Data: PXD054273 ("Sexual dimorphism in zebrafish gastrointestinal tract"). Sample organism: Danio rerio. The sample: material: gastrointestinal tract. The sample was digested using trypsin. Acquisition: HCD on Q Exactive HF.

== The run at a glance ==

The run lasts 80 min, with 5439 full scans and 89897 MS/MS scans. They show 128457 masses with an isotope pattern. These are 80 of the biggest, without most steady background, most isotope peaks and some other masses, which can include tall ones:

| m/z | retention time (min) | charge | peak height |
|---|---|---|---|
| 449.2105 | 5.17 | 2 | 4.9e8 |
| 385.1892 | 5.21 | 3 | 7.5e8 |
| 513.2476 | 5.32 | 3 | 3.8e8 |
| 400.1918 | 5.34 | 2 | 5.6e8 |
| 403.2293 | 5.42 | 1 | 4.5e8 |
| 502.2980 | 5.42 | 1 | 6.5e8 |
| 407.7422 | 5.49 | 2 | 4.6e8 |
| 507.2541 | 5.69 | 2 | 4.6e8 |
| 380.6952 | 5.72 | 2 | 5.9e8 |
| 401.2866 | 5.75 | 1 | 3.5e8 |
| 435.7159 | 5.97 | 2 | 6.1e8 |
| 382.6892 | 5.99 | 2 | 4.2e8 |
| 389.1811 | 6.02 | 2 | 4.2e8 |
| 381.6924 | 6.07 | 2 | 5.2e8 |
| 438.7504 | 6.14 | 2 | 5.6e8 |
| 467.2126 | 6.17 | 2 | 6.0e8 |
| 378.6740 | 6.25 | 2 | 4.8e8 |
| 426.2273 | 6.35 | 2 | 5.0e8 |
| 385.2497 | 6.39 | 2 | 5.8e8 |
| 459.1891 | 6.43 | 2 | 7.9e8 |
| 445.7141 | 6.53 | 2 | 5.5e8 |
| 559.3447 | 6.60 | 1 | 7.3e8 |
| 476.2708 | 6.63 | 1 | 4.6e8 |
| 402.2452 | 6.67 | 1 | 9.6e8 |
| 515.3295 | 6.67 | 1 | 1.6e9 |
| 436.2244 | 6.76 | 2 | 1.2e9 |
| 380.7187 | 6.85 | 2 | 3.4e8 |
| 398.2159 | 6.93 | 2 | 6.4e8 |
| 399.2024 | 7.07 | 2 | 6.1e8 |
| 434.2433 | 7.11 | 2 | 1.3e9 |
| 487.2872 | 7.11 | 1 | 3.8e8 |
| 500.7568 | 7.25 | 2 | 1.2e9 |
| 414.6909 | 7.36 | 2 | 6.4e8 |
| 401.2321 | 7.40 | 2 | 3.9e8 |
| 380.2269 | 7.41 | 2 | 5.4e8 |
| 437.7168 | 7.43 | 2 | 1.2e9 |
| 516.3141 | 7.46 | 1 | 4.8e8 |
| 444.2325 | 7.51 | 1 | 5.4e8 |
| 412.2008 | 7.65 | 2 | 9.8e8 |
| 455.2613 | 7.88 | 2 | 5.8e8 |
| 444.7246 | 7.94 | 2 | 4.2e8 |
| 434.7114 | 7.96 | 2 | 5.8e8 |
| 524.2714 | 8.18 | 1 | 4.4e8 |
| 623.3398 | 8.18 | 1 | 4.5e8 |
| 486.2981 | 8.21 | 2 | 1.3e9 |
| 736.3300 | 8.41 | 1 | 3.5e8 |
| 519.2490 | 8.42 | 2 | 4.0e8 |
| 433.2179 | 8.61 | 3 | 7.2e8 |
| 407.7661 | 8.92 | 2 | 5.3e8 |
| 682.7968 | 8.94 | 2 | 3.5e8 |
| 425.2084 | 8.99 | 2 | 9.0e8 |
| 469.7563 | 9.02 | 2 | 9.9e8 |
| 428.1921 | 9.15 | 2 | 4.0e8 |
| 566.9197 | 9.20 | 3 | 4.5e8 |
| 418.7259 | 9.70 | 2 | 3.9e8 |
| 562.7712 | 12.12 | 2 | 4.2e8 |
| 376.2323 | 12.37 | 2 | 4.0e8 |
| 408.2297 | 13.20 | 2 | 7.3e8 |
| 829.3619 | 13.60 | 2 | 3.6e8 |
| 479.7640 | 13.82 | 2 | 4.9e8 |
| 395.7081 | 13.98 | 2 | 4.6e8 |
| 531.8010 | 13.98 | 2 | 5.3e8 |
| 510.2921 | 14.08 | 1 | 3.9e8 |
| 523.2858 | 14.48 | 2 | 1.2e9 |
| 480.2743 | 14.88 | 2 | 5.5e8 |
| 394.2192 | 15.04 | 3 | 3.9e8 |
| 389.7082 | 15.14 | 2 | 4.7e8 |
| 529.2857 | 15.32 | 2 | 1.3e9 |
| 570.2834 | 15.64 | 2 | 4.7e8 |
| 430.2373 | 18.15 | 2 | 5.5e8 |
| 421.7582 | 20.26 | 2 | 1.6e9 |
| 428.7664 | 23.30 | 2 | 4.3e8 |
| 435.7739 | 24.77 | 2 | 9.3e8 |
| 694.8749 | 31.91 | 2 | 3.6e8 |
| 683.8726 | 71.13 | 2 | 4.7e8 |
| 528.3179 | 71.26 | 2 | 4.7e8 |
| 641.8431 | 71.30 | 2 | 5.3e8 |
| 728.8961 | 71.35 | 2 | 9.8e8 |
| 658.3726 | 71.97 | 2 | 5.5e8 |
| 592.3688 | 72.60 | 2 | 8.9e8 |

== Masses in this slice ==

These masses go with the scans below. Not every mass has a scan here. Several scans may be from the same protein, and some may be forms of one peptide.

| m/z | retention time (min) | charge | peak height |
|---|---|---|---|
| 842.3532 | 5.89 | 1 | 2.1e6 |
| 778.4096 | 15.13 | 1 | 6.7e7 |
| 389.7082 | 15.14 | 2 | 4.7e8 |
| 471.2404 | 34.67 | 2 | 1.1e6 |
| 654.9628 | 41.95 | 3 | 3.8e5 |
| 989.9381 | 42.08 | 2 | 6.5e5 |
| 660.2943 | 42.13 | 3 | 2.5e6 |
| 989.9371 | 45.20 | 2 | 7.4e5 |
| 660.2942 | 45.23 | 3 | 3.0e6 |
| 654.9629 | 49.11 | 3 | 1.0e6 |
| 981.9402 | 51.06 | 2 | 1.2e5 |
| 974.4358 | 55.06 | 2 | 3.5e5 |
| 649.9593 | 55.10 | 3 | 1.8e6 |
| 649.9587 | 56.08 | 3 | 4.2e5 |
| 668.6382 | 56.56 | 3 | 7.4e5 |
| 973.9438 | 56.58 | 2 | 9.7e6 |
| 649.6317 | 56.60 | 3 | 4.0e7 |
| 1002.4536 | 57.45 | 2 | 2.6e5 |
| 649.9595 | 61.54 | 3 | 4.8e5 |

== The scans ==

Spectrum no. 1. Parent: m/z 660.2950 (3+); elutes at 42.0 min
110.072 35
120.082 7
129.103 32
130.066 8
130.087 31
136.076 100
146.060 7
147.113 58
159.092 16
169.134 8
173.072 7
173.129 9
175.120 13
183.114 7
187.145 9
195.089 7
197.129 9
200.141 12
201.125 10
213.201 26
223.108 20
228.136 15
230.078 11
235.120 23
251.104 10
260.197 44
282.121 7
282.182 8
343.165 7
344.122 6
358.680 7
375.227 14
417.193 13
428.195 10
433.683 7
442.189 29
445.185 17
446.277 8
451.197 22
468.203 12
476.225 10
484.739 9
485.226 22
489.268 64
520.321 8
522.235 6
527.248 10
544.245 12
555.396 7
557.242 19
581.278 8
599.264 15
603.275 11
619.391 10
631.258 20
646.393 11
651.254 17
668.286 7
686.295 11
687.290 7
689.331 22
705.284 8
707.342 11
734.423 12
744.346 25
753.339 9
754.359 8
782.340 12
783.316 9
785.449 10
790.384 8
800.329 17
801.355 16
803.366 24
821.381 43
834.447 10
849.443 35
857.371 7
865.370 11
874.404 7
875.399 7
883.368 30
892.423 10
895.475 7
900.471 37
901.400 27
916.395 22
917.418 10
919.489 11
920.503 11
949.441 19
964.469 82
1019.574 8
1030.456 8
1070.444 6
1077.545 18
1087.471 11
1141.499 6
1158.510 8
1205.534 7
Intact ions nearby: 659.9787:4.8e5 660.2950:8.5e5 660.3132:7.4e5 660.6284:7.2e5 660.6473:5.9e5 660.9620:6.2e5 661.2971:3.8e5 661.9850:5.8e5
Matches:
1) YSGHWLGDNGANW(+31.99)NDIK [0.90]
Source protein: Sucrase-isomaltase, intestinal (si, A0AC58HWA7)
Peak identities:
136.076,immonium Y
489.268,y4
147.113,y1
260.197,y2
821.381,y6
110.072,immonium H
129.103,y1-18
130.087,y1-17
744.346,b6
803.366,y6-18
916.395,b8
689.331,y5-18
223.108,a2
631.258,b5
949.441,y8
445.185,b4
159.092,immonium W
801.355,b7
375.227,y3
417.193,a4
468.203,int SGHW
707.342,y5
230.078,int DN
1087.471,b10
251.104,b2
892.423,y7
1158.510,b11
1030.456,b9
282.121,int SGH
195.089,int GH
875.399,y7-17
874.404,y7-18
343.165,int NDI
344.122,int GDNG
1070.444,b10-17

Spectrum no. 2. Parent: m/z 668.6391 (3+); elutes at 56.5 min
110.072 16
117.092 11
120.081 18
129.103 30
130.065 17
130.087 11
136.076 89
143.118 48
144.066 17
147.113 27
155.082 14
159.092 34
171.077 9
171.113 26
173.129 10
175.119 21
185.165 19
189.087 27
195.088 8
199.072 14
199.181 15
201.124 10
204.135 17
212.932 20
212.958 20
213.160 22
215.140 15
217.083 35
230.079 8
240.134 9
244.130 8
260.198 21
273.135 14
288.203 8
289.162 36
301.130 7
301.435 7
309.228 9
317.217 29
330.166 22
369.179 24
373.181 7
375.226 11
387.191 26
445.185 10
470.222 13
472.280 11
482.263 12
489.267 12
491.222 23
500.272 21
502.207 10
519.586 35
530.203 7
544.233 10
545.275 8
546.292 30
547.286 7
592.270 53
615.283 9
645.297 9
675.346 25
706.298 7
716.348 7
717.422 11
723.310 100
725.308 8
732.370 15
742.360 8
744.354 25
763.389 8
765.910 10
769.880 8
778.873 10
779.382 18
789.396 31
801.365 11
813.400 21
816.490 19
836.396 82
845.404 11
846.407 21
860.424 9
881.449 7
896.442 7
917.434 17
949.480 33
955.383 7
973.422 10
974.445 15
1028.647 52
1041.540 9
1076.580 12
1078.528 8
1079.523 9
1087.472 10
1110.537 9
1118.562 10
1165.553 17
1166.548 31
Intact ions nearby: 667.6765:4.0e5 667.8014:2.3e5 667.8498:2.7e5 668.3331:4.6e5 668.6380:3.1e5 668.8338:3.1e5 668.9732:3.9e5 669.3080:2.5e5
Against scan 1, the neutral mass is about 25.03 Da heavier. The peaks in common include scan 1's b4, b6, b7, y1, y2, y3 and y4. Moved by the same mass: that scan's y7 to 917.434 (y8 here).
Matches:
1) YSGHWLGD(+57.02)NGANWNDIK [0.55]
2) YSGH(+57.02)WLGDNGANWNDIK [0.10]
3) (+57.02)-YSGHWLGDNGANWNDIK [0.05]
The site of the modification is ambiguous.
Source protein: Sucrase-isomaltase, intestinal (si, A0AC58HWA7), if the peptide is right
Peak identities (best match):
136.076,immonium Y
159.092,immonium W
789.396,y6
129.103,y1-18
147.113,y1
675.346,y5
744.354,b6
260.198,y2
917.434,y8
110.072,immonium H
489.267,y4
801.365,b7
130.087,y1-17
375.226,y3
544.233,b9^2+
1087.472,b9
445.185,b4
973.422,b8
860.424,y7
716.348,a6
530.203,int NWND

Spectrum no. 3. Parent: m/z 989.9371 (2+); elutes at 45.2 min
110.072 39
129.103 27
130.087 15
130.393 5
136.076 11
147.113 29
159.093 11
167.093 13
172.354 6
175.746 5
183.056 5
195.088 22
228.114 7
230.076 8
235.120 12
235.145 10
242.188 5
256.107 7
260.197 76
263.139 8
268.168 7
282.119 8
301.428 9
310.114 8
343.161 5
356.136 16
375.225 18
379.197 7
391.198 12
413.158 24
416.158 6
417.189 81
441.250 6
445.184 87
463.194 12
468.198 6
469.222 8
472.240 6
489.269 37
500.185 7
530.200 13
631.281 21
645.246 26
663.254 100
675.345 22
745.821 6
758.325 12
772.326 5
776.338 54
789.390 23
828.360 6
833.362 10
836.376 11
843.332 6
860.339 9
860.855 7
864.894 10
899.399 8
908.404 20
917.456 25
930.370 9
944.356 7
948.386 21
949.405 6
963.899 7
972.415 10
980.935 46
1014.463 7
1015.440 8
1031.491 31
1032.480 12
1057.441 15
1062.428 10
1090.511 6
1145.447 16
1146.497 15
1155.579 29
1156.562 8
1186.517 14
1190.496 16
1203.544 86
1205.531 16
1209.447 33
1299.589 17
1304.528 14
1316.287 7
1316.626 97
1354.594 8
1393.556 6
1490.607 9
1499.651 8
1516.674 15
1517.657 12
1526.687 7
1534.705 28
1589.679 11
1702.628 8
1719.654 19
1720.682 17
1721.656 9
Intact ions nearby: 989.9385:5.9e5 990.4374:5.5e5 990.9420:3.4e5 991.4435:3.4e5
Same neutral mass as scan 1, at another charge, but 3 min later. A modification may sit on another residue here, which would move the fragments between the two sites. The peaks in common include scan 1's b4, y1, y2, y3 and y4.
Matches:
1) YSGHW(+31.99)LGDNGANWNDIK [0.90]
Source protein: Sucrase-isomaltase, intestinal (si, A0AC58HWA7)
Peak identities:
663.254,b5
1316.626,y12
445.184,b4
1203.544,y11
417.189,a4
260.197,y2
776.338,b6
980.935,parent-18^2+
110.072,immonium H
489.269,y4
1031.491,y9
147.113,y1
1534.705,y13
129.103,y1-18
645.246,b5-18
917.456,y8
413.158,int GHW(+31.99)
789.390,y6
195.088,int GH
675.345,y5
948.386,b8
908.404,y16^2+
375.225,y3
1299.589,y12-17
356.136,int HW(+31.99)
1190.496,b11
1516.674,y13-18
130.087,y1-17
1186.517,y11-17
1304.528,b12
167.093,int GH-28
530.200,int NWND
758.325,b6-18
1517.657,y13-17
159.093,immonium W
836.376,y14^2+
136.076,immonium Y
833.362,b7
1062.428,b9
864.894,y15^2+
860.339,b15^2+
1490.607,b13
930.370,b8-18
899.399,y16-18^2+
282.119,int SGH
469.222,int HW(+31.99)L
230.076,int DN
1014.463,y9-17
472.240,y4-17
416.158,int WND
242.188,y2-18
343.161,int NDI

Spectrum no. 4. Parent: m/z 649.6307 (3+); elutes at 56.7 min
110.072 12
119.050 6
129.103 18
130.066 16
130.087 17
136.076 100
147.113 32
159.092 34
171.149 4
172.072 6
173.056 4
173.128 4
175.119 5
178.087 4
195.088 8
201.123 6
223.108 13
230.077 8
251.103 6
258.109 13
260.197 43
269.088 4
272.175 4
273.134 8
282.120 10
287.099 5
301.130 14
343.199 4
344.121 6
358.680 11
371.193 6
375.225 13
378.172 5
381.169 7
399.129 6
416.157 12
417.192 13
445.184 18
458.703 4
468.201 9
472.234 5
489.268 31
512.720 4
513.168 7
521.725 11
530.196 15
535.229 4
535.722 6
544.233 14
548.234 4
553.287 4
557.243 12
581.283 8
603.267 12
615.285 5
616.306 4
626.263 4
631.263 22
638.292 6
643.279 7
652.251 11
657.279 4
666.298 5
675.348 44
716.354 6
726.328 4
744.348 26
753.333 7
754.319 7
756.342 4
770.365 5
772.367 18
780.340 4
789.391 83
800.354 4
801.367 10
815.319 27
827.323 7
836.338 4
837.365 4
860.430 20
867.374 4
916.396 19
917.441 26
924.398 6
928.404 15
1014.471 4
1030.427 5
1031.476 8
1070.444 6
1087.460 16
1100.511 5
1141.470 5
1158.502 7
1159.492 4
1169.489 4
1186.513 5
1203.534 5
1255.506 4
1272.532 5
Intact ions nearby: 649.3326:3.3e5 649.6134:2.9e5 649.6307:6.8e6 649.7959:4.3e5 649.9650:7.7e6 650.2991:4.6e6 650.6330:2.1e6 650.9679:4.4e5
Compared with scan 3, the neutral mass is about 31.99 Da lighter. The peaks in common include that scan's y1, y2, y3, y4, y5, y6, y8 and y11. Shifted by that mass: scan 3's b5 to 631.263, b6 to 744.348, b7 to 801.367, b8 to 916.396, b9 to 1030.427.
Matches:
1) YSGHWLGDNGANWNDIK [0.99]
Source protein: Sucrase-isomaltase, intestinal (si, A0AC58HWA7)
Peak identities:
136.076,immonium Y
789.391,y6
675.348,y5
260.197,y2
159.092,immonium W
147.113,y1
489.268,y4
744.348,b6
917.441,y8
631.263,b5
860.430,y7
916.396,b8
445.184,b4
772.367,y6-17
129.103,y1-18
130.087,y1-17
1087.460,b10
530.196,int NWND
301.130,int NW
544.233,b10^2+
375.225,y3
223.108,a2
110.072,immonium H
603.267,a5
416.157,int WND
801.367,b7
282.120,int SGH
468.201,int SGHW
230.077,int DN
195.088,int GH
273.134,int NW-28
381.169,int GHW
1158.502,b11
1070.444,b10-17
251.103,b2
716.354,a6
535.722,b10-17^2+
344.121,int GDNG
172.072,int NG
287.099,int GDN
1186.513,y11-17
1203.534,y11
1030.427,b9
1141.470,b11-17
1272.532,b12
173.056,int GD
458.703,b8^2+
1014.471,y9-17
1255.506,b12-17
535.229,b10-18^2+

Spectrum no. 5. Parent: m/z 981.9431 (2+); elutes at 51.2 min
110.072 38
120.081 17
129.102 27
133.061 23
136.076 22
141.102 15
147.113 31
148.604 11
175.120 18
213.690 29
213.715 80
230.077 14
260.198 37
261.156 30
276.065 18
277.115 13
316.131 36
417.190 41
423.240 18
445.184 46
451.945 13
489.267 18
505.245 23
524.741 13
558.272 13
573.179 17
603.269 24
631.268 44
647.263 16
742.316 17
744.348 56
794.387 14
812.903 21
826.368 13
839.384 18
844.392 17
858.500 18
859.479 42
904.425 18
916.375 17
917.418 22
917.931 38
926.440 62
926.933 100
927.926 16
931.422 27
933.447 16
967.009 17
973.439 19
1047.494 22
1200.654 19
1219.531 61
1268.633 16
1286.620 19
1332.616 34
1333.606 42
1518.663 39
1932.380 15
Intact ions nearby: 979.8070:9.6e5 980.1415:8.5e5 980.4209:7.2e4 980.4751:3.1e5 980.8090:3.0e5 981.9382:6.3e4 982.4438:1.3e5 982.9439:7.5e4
Compared with scan 4, this peptide measures about 16.00 Da heavier. Recurring here: that scan's b4, b5, b6, y1, y2 and y4. Shifted by that mass: scan 4's y8 to 933.447, y11 to 1219.531.
Matches:
1) YSGHWLGDNGANW(+15.99)NDIK [0.70]
Source protein: Sucrase-isomaltase, intestinal (si, A0AC58HWA7), if the peptide is right
Peak identities:
1219.531,y11
744.348,b6
445.184,b4
631.268,b5
417.190,a4
110.072,immonium H
260.198,y2
1332.616,y12
147.113,y1
129.102,y1-18
603.269,a5
1047.494,y9
136.076,immonium Y
973.439,parent-17^2+
489.267,y4
933.447,y8

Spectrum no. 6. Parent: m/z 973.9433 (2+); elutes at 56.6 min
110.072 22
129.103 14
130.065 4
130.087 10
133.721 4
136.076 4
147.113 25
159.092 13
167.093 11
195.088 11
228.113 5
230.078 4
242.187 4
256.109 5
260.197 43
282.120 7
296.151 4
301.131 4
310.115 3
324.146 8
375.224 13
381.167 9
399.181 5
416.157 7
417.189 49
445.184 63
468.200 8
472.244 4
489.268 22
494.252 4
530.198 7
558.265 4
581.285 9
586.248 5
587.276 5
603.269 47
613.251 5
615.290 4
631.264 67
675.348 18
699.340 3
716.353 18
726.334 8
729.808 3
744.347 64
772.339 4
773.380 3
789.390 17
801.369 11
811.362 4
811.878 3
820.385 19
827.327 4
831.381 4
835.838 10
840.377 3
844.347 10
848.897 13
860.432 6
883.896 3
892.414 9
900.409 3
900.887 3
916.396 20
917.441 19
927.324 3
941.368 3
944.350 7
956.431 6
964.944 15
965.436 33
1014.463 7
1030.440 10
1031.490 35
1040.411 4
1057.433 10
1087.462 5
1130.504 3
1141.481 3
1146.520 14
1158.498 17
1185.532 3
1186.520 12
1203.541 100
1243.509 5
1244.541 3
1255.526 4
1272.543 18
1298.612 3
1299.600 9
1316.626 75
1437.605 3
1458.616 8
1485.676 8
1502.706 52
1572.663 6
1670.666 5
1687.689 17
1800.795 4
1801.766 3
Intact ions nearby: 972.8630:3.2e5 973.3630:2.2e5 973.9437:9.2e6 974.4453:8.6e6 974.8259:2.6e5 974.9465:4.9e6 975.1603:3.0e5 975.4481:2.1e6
The same neutral mass as scan 4, at another charge and at about the same time. Shared peaks include that scan's y2, y3, y4, y5, y6, y7, y8 and y11.
Matches:
1) YSGHWLGDNGANWNDIK [0.99]
Source protein: Sucrase-isomaltase, intestinal (si, A0AC58HWA7)
Peak identities:
1203.541,y11
1316.626,y12
631.264,b5
744.347,b6
445.184,b4
1502.706,y13
417.189,a4
603.269,a5
260.197,y2
1031.490,y9
965.436,parent-17^2+
147.113,y1
110.072,immonium H
489.268,y4
916.396,b8
820.385,y14^2+
917.441,y8
1272.543,b12
675.348,y5
716.353,a6
1158.498,b11
1687.689,b15
789.390,y6
964.944,parent-18^2+
1146.520,y10
129.103,y1-18
159.092,immonium W
375.224,y3
848.897,y15^2+
1186.520,y11-17
801.369,b7
167.093,int GH-28
195.088,int GH
130.087,y1-17
1030.440,b9
844.347,b15^2+
835.838,b15-17^2+
892.414,y16^2+
381.167,int GHW
1299.600,y12-17
324.146,int HW
726.334,b6-18
1485.676,y13-17
468.200,int SGHW
1458.616,b13
530.198,int NWND
416.157,int WND
282.120,int SGH
1014.463,y9-17
1572.663,b14
860.432,y7
1087.462,b10
1670.666,b15-17
613.251,b5-18
301.131,int NW
136.076,immonium Y
1255.526,b12-17
296.151,int HW-28
472.244,y4-17
494.252,int GHWL
242.187,y2-18
230.078,int DN
1130.504,a11
883.896,y16-17^2+
1244.541,a12
729.808,b13^2+
1141.481,b11-17
1185.532,y11-18
773.380,a7
811.878,y14-17^2+
900.887,b16^2+
840.377,y15-17^2+
1298.612,y12-18

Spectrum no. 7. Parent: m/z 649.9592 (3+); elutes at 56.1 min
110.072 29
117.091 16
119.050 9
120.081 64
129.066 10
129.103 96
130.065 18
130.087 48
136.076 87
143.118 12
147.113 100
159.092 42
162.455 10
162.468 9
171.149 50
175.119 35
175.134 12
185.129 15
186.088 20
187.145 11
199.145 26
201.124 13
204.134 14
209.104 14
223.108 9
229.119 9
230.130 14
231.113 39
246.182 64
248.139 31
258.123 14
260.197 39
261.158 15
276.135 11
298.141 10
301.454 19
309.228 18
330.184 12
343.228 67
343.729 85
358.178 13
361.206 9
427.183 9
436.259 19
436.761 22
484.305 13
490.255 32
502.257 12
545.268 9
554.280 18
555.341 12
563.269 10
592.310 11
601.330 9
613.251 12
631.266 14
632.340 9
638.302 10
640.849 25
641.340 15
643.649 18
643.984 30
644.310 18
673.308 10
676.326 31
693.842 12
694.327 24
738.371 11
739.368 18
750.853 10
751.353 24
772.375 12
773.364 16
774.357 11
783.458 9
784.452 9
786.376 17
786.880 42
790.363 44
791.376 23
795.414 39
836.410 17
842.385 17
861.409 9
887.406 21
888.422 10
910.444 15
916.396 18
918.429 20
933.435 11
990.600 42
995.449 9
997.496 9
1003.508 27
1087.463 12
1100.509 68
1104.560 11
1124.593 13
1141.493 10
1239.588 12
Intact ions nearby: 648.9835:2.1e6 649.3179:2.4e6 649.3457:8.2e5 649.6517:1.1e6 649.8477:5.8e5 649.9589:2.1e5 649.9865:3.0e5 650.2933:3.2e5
Relative to scan 6, this peptide measures about 0.98 Da heavier. Shared peaks include scan 6's b5, b8, b10, y1 and y2. Moved by the same mass: scan 6's y4 to 490.255, y5 to 676.326, y6 to 790.363, y7 to 861.409, y8 to 918.429.
Matches:
1) YSGHWLGDNGANWN(+0.98)DIK [0.95]
Source protein: Sucrase-isomaltase, intestinal (si, A0AC58HWA7)
Peak identities:
147.113,y1
129.103,y1-18
136.076,immonium Y
130.087,y1-17
790.363,y6
159.092,immonium W
260.197,y2
490.255,y4
676.326,y5
110.072,immonium H
918.429,y8
916.396,b8
631.266,b5
1087.463,b10
613.251,b5-18
772.375,y6-18
223.108,a2
861.409,y7

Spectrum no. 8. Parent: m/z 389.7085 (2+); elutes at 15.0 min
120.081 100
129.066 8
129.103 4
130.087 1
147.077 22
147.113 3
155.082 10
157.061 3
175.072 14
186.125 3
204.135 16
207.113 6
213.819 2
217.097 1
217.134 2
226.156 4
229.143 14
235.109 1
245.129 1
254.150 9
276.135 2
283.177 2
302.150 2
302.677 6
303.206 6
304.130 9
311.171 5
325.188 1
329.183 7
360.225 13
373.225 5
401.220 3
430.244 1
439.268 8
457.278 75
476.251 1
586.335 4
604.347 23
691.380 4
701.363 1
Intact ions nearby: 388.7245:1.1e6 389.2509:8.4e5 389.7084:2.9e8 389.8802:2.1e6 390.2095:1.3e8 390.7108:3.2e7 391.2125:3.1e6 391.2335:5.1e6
Matches:
1) SSFPGVGK [0.99]
Source protein: Sucrase-isomaltase, intestinal (si, A0AC58HWA7)
Peak identities:
120.081,immonium F
457.278,y5
604.347,y6
147.077,a2
204.135,y2
175.072,b2
229.143,y5^2+
360.225,y4
155.082,int PG
304.130,b3-18
254.150,int PGV
303.206,y3
302.677,y6^2+
207.113,int SF-28
311.171,int PGVG
129.103,y1-18
691.380,y7
186.125,y2-18
157.061,b2-18
401.220,int FPGV
147.113,y1
302.150,int FPG
217.134,int FP-28
245.129,int FP
130.087,y1-17
235.109,int SF
217.097,int SF-18

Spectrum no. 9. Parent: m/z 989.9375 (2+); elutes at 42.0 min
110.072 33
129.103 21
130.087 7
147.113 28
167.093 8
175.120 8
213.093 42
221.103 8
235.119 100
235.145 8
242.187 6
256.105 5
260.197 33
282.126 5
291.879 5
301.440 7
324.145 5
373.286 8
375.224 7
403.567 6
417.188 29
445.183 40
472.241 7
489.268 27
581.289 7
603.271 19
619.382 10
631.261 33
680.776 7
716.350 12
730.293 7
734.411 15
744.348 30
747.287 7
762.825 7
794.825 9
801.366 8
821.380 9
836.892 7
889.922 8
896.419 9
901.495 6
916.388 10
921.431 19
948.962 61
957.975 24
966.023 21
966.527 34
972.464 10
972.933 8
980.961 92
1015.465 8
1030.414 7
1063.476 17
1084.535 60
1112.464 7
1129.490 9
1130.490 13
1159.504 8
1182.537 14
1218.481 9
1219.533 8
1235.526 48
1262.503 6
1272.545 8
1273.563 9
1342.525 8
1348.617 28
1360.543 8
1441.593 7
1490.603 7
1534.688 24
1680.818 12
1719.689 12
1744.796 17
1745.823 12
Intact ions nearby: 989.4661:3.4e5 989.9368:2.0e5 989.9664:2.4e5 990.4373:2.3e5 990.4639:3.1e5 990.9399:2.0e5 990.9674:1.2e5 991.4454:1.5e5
Same precursor as scan 3, but 3 min earlier. A modification may sit on another residue here, which would move the fragments between the two sites. Recurring here: that scan's b4, b13, y1, y2, y3, y4 and y13.
Matches:
1) YSGHWLGDNGANW(+31.99)NDIK [0.90]
Source protein: Sucrase-isomaltase, intestinal (si, A0AC58HWA7)
Peak identities:
1235.526,y11
445.183,b4
260.197,y2
110.072,immonium H
631.261,b5
744.348,b6
417.188,a4
147.113,y1
1348.617,y12
489.268,y4
1534.688,y13
129.103,y1-18
603.271,a5
1063.476,y9
1719.689,b15
716.350,a6
916.388,b8
821.380,y6
801.366,b7
1272.545,b12
472.241,y4-17
130.087,y1-17
375.224,y3
1490.603,b13
242.187,y2-18

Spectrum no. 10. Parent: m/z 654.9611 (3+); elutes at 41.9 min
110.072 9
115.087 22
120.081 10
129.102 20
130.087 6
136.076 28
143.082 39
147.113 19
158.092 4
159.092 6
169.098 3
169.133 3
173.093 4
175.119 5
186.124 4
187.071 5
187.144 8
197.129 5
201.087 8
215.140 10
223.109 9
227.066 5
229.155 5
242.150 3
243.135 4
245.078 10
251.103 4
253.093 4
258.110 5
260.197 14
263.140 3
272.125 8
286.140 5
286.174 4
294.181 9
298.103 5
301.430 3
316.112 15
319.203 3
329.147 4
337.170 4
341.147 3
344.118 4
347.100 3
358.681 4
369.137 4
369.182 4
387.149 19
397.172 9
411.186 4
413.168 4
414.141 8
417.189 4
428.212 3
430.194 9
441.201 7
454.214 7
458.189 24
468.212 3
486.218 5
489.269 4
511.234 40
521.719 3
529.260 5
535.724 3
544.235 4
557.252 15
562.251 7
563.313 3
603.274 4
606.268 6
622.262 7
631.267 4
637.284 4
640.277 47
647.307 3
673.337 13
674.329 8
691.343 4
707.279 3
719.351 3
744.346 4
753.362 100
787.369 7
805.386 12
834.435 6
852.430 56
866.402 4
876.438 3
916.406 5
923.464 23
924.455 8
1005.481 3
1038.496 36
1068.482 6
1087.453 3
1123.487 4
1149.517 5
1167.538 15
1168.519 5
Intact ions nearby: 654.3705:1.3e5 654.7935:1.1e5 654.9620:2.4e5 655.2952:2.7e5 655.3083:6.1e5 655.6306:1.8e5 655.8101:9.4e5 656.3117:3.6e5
Against scan 6, the neutral mass is about 15.99 Da heavier. Recurring here: scan 6's b5, b6, b8, b10, y1, y2 and y4. Shifted by that mass: that scan's y5 to 691.343, y6 to 805.386, y7 to 876.438.
Matches:
1) YSGHWLGDNGANW(+15.99)NDIK [0.90]
Source protein: Sucrase-isomaltase, intestinal (si, A0AC58HWA7)
Peak identities:
136.076,immonium Y
129.102,y1-18
147.113,y1
260.197,y2
673.337,y5-18
805.386,y6
223.109,a2
430.194,y7-17^2+
110.072,immonium H
787.369,y6-18
130.087,y1-17
159.092,immonium W
916.406,b8
631.267,b5
744.346,b6
337.170,y5-18^2+
489.269,y4
544.235,b10^2+
251.103,b2
691.343,y5
876.438,y7
1087.453,b10
535.724,b10-17^2+

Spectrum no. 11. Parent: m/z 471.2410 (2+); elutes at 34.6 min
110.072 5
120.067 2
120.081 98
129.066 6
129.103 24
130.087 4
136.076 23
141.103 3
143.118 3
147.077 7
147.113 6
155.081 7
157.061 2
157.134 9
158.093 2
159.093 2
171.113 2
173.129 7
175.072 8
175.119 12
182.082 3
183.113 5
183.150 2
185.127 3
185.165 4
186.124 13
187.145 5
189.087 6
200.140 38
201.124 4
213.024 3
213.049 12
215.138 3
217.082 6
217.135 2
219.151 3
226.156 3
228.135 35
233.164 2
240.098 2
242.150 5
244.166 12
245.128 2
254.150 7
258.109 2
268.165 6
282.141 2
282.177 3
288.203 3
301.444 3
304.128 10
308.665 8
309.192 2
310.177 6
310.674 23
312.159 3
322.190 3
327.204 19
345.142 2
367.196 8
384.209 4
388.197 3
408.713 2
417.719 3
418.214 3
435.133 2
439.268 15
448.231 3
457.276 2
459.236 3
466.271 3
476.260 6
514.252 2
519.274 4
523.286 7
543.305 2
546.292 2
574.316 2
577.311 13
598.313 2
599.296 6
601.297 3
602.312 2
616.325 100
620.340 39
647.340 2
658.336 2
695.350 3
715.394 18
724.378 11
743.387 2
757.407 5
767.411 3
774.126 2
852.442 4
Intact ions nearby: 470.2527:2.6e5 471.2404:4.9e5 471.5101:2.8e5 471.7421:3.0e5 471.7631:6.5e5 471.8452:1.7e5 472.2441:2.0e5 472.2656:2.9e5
Relative to scan 8, the neutral mass is about 163.06 Da heavier. Shared peaks include scan 8's b2. Shifted by that mass: scan 8's y1 to 310.177 (y2 here), y2 to 367.196 (y3 here), y3 to 466.271 (y4 here), y4 to 523.286 (y5 here), y5 to 620.340 (y6 here).
Matches:
1) SSFPGVGKY [0.99]
Source protein: Sucrase-isomaltase, intestinal (si, A0AC58HWA7)
Peak identities:
120.081,immonium F
620.340,y6
136.076,immonium Y
310.674,y6^2+
439.268,int PGVGK
304.128,b3-18
367.196,y3
175.072,b2
147.077,a2
254.150,int PGV
523.286,y5
310.177,y2
384.209,y7^2+
182.082,y1
767.411,y7
466.271,y4
157.061,b2-18

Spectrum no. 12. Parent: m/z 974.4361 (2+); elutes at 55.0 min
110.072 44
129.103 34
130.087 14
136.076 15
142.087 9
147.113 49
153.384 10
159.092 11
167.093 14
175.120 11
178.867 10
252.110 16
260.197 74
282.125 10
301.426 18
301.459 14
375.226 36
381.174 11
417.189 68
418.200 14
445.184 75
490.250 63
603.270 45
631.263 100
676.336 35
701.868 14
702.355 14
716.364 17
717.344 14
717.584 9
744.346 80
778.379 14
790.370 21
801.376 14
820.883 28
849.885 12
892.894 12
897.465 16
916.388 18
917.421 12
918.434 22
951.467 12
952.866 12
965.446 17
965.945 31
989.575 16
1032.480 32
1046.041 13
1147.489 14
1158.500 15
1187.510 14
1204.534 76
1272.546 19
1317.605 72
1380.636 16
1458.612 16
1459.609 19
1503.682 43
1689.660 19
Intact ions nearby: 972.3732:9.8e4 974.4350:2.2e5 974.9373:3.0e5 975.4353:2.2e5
Same neutral mass as scan 7, at another charge. Recurring here: that scan's b5, b8, y1, y2, y4, y5, y6 and y8.
Matches:
1) YSGHWLGDNGANWN(+0.98)DIK [0.99]
Source protein: Sucrase-isomaltase, intestinal (si, A0AC58HWA7)
Peak identities:
631.263,b5
744.346,b6
1204.534,y11
445.184,b4
260.197,y2
1317.605,y12
417.189,a4
490.250,y4
147.113,y1
603.270,a5
110.072,immonium H
1503.682,y13
375.226,y3
676.336,y5
129.103,y1-18
1032.480,y9
965.945,parent-18^2+ M+1
820.883,y14^2+
918.434,y8
790.370,y6
1272.546,b12
1459.609,b13 M+1
916.388,b8
965.446,parent-18^2+
1458.612,b13
1158.500,b11
136.076,immonium Y
801.376,b7
1187.510,y11-17
130.087,y1-17
1147.489,y10
892.894,y16^2+
159.092,immonium W

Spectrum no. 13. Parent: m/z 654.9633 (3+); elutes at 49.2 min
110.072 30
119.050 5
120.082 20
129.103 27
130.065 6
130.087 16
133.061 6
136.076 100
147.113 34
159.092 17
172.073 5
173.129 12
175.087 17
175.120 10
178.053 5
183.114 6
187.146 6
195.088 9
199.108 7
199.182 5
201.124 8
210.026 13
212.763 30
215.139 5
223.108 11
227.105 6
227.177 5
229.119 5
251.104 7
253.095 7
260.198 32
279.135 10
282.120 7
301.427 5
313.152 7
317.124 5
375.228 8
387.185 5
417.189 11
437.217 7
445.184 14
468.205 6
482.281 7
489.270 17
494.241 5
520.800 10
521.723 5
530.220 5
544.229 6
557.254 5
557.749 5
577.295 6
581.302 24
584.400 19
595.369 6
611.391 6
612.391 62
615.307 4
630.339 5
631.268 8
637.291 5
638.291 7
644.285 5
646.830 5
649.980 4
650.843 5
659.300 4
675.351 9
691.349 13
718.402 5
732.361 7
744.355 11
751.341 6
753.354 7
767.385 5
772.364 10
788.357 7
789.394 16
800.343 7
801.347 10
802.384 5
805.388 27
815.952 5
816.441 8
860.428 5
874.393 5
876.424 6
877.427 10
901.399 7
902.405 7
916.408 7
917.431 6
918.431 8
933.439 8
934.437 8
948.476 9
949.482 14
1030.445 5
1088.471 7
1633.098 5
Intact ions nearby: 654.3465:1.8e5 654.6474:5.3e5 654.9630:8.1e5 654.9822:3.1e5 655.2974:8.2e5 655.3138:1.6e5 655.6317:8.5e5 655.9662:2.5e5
The same precursor as scan 10, but 7 min later. Recurring here: scan 10's b8, b10^2+, y1, y2, y4, y5, y6 and y7.
Matches:
1) YSGHWLGDNGANW(+15.99)NDIK [0.70]
Source protein: Sucrase-isomaltase, intestinal (si, A0AC58HWA7), if the peptide is right
Peak identities:
136.076,immonium Y
147.113,y1
260.198,y2
110.072,immonium H
129.103,y1-18
805.388,y6
159.092,immonium W
489.270,y4
130.087,y1-17
445.184,b4
691.349,y5
744.355,b6
417.189,a4
223.108,a2
934.437,y8 M+1
375.228,y3
631.268,b5
933.439,y8
282.120,int SGH
916.408,b8
788.357,y6-17
251.104,b2
876.424,y7
751.341,y13-17^2+
468.205,int SGHW
544.229,b10^2+
1030.445,b9

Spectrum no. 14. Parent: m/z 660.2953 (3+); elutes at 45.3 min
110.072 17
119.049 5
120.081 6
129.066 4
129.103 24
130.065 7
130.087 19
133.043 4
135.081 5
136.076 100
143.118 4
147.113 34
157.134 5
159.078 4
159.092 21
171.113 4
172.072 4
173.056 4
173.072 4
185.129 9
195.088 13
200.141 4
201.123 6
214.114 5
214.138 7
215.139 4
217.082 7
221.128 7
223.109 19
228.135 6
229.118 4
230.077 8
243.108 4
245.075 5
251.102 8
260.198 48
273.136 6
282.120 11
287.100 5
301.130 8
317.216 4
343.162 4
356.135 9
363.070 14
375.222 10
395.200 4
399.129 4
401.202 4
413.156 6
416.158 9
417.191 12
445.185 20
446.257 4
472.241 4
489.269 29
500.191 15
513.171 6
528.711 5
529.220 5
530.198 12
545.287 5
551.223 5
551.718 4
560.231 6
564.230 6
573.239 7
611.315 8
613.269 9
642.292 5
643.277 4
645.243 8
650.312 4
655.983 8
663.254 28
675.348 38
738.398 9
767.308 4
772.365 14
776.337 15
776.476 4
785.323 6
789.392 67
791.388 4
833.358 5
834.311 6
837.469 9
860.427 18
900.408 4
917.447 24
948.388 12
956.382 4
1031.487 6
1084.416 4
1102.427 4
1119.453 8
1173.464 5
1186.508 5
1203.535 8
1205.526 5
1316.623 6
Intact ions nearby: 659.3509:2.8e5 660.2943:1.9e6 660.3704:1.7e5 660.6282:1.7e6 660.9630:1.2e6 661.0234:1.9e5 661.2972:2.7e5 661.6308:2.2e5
Same precursor as scan 1, but 3 min later. A modification may sit on another residue here, which would move the fragments between the two sites. The peaks in common include that scan's b2, b4, y1, y2, y3 and y4.
Matches:
1) YSGHW(+31.99)LGDNGANWNDIK [0.90]
Source protein: Sucrase-isomaltase, intestinal (si, A0AC58HWA7)
Peak identities:
136.076,immonium Y
789.392,y6
260.198,y2
675.348,y5
147.113,y1
489.269,y4
663.254,b5
917.447,y8
129.103,y1-18
159.092,immonium W
445.185,b4
130.087,y1-17
223.109,a2
860.427,y7
110.072,immonium H
500.191,int SGHW(+31.99)
776.337,b6
772.365,y6-17
195.088,int GH
530.198,int NWND
417.191,a4
948.388,b8
282.120,int SGH
375.222,y3
416.158,int WND
356.135,int HW(+31.99)
251.102,b2
301.130,int NW
1203.535,y11
230.077,int DN
645.243,b5-18
1119.453,b10
1316.623,y12
201.123,int DI-28
413.156,int GHW(+31.99)
560.231,b10^2+
273.136,int NW-28
1031.487,y9
287.100,int GDN
551.223,b10-18^2+
1173.464,b11-17
1186.508,y11-17
833.358,b7
171.113,int LG
1102.427,b10-17
472.241,y4-17
172.072,int NG
343.162,int NDI
143.118,int LG-28
229.118,int DI
173.056,int GD
551.718,b10-17^2+
243.108,int NGA
395.200,y6^2+
129.066,int GA

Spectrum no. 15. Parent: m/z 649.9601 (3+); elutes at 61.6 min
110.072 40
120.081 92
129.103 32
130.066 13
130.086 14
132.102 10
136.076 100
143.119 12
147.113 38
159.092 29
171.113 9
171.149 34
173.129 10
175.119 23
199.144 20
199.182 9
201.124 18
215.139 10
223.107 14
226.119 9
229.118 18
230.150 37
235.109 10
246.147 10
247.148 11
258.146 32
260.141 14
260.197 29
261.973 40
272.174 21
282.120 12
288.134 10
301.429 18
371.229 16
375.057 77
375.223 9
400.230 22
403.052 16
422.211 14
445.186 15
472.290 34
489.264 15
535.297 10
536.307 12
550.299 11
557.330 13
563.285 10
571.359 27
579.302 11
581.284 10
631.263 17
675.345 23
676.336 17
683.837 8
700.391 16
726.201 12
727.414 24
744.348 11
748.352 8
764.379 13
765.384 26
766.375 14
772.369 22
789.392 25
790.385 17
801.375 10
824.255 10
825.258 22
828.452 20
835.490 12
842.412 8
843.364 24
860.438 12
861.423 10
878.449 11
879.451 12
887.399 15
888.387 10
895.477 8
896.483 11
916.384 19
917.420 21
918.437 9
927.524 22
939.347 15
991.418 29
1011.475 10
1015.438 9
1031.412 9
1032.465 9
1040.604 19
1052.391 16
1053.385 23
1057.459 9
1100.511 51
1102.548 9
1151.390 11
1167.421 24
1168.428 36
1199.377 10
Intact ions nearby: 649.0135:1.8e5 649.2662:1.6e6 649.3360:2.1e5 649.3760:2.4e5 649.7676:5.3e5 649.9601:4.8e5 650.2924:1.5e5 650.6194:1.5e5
Same neutral mass as scan 12, at another charge, but 7 min later. A modification may sit on another residue here, which would move the fragments between the two sites. The peaks in common include scan 12's b5, b6, b7, b8, y1, y2, y3 and y9.
Matches:
1) YSGHWLGDN(+0.98)GANWNDIK [0.65]
2) YSGHWLGDNGAN(+0.98)WNDIK [0.10]
The site of the modification is ambiguous.
Source protein: Sucrase-isomaltase, intestinal (si, A0AC58HWA7), if the peptide is right
Peak identities (best match):
136.076,immonium Y
110.072,immonium H
147.113,y1
129.103,y1-18
159.092,immonium W
260.197,y2
789.392,y6
675.345,y5
772.369,y6-17
916.384,b8
631.263,b5
489.264,y4
445.186,b4
223.107,a2
422.211,y7-17^2+
130.086,y1-17
860.438,y7
282.120,int SGH
744.348,b6
801.375,b7
1015.438,y9-17
375.223,y3
1032.465,y9
1031.412,b9
842.412,y7-18

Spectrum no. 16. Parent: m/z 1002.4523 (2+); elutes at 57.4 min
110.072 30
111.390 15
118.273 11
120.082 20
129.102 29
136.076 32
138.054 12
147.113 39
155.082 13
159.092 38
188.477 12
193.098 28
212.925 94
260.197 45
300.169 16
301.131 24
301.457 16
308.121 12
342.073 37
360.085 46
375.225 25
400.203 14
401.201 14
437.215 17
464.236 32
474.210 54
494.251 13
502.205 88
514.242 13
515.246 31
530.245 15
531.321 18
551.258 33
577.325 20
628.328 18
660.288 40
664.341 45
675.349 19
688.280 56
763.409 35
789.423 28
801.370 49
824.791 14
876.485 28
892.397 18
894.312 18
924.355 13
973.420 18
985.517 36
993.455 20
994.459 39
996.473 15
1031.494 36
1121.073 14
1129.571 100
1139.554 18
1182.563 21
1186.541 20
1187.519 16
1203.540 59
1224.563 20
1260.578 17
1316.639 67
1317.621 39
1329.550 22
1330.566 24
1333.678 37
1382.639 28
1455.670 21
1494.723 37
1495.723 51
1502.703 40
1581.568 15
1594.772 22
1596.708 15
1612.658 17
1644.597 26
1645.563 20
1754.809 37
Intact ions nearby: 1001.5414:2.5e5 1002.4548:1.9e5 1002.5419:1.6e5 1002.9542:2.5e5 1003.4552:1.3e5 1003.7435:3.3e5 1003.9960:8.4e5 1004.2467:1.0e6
Against scan 6, the neutral mass is about 57.02 Da heavier. Recurring here: scan 6's y1, y2, y3, y5, y9, y11, y12 and y13. Moved by the same mass: that scan's b4 to 502.205, b5 to 688.280, b6 to 801.370, b8 to 973.420, b12 to 1329.550.
Matches:
1) (+57.02)-YSGHWLGDNGANWNDIK [0.60]
2) YSGH(+57.02)WLGDNGANWNDIK [0.10]
The site of the modification is ambiguous.
Source protein: Sucrase-isomaltase, intestinal (si, A0AC58HWA7), if the peptide is right
Peak identities (best match):
502.205,b4
1316.639,y12
1203.540,y11
688.280,b5
474.210,a4
801.370,b6
260.197,y2
1502.703,y13
660.288,a5
147.113,y1
159.092,immonium W
1031.494,y9
136.076,immonium Y
110.072,immonium H
129.102,y1-18
193.098,a1
375.225,y3
1329.550,b12
993.455,parent-18^2+
675.349,y5
973.420,b8
1612.658,b14-17
494.251,int GHWL
308.121,b2

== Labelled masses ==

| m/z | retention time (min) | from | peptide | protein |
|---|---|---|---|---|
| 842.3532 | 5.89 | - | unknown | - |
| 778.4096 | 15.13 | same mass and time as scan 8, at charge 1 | SSFPGVGK | Sucrase-isomaltase, intestinal (A0AC58HWA7) |
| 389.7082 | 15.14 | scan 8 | SSFPGVGK | Sucrase-isomaltase, intestinal (A0AC58HWA7) |
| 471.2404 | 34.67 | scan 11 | SSFPGVGKY | Sucrase-isomaltase, intestinal (A0AC58HWA7) |
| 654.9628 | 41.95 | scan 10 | YSGHWLGDNGANW(+15.99)NDIK | Sucrase-isomaltase, intestinal (A0AC58HWA7) |
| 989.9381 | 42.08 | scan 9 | YSGHWLGDNGANW(+31.99)NDIK | Sucrase-isomaltase, intestinal (A0AC58HWA7) |
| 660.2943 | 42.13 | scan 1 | YSGHWLGDNGANW(+31.99)NDIK | Sucrase-isomaltase, intestinal (A0AC58HWA7) |
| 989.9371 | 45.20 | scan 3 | YSGHW(+31.99)LGDNGANWNDIK | Sucrase-isomaltase, intestinal (A0AC58HWA7) |
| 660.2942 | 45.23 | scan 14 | YSGHW(+31.99)LGDNGANWNDIK | Sucrase-isomaltase, intestinal (A0AC58HWA7) |
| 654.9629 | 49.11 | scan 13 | YSGHWLGDNGANW(+15.99)NDIK (uncertain) | Sucrase-isomaltase, intestinal (A0AC58HWA7), if the peptide is right |
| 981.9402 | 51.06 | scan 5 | YSGHWLGDNGANW(+15.99)NDIK (uncertain) | Sucrase-isomaltase, intestinal (A0AC58HWA7), if the peptide is right |
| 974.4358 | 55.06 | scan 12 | YSGHWLGDNGANWN(+0.98)DIK | Sucrase-isomaltase, intestinal (A0AC58HWA7) |
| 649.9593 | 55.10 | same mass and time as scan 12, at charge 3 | YSGHWLGDNGANWN(+0.98)DIK | Sucrase-isomaltase, intestinal (A0AC58HWA7) |
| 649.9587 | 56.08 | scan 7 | YSGHWLGDNGANWN(+0.98)DIK | Sucrase-isomaltase, intestinal (A0AC58HWA7) |
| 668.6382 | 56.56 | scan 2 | YSGHWLGD(+57.02)NGANWNDIK (uncertain) | Sucrase-isomaltase, intestinal (A0AC58HWA7), if the peptide is right |
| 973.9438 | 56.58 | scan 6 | YSGHWLGDNGANWNDIK | Sucrase-isomaltase, intestinal (A0AC58HWA7) |
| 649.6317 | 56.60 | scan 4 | YSGHWLGDNGANWNDIK | Sucrase-isomaltase, intestinal (A0AC58HWA7) |
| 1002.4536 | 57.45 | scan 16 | (+57.02)-YSGHWLGDNGANWNDIK (uncertain) | Sucrase-isomaltase, intestinal (A0AC58HWA7), if the peptide is right |
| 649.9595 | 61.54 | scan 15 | YSGHWLGDN(+0.98)GANWNDIK (uncertain) | Sucrase-isomaltase, intestinal (A0AC58HWA7), if the peptide is right |

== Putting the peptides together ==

- Scans 1, 3, 4, 6, 7, 8, 9, 10, 11, 12 and 14: 3 peptides of Sucrase-isomaltase, intestinal (si, A0AC58HWA7). These scans cover residues 576-600 of its 1809 residues. Scans 2, 5, 13, 15 and 16 may belong here too.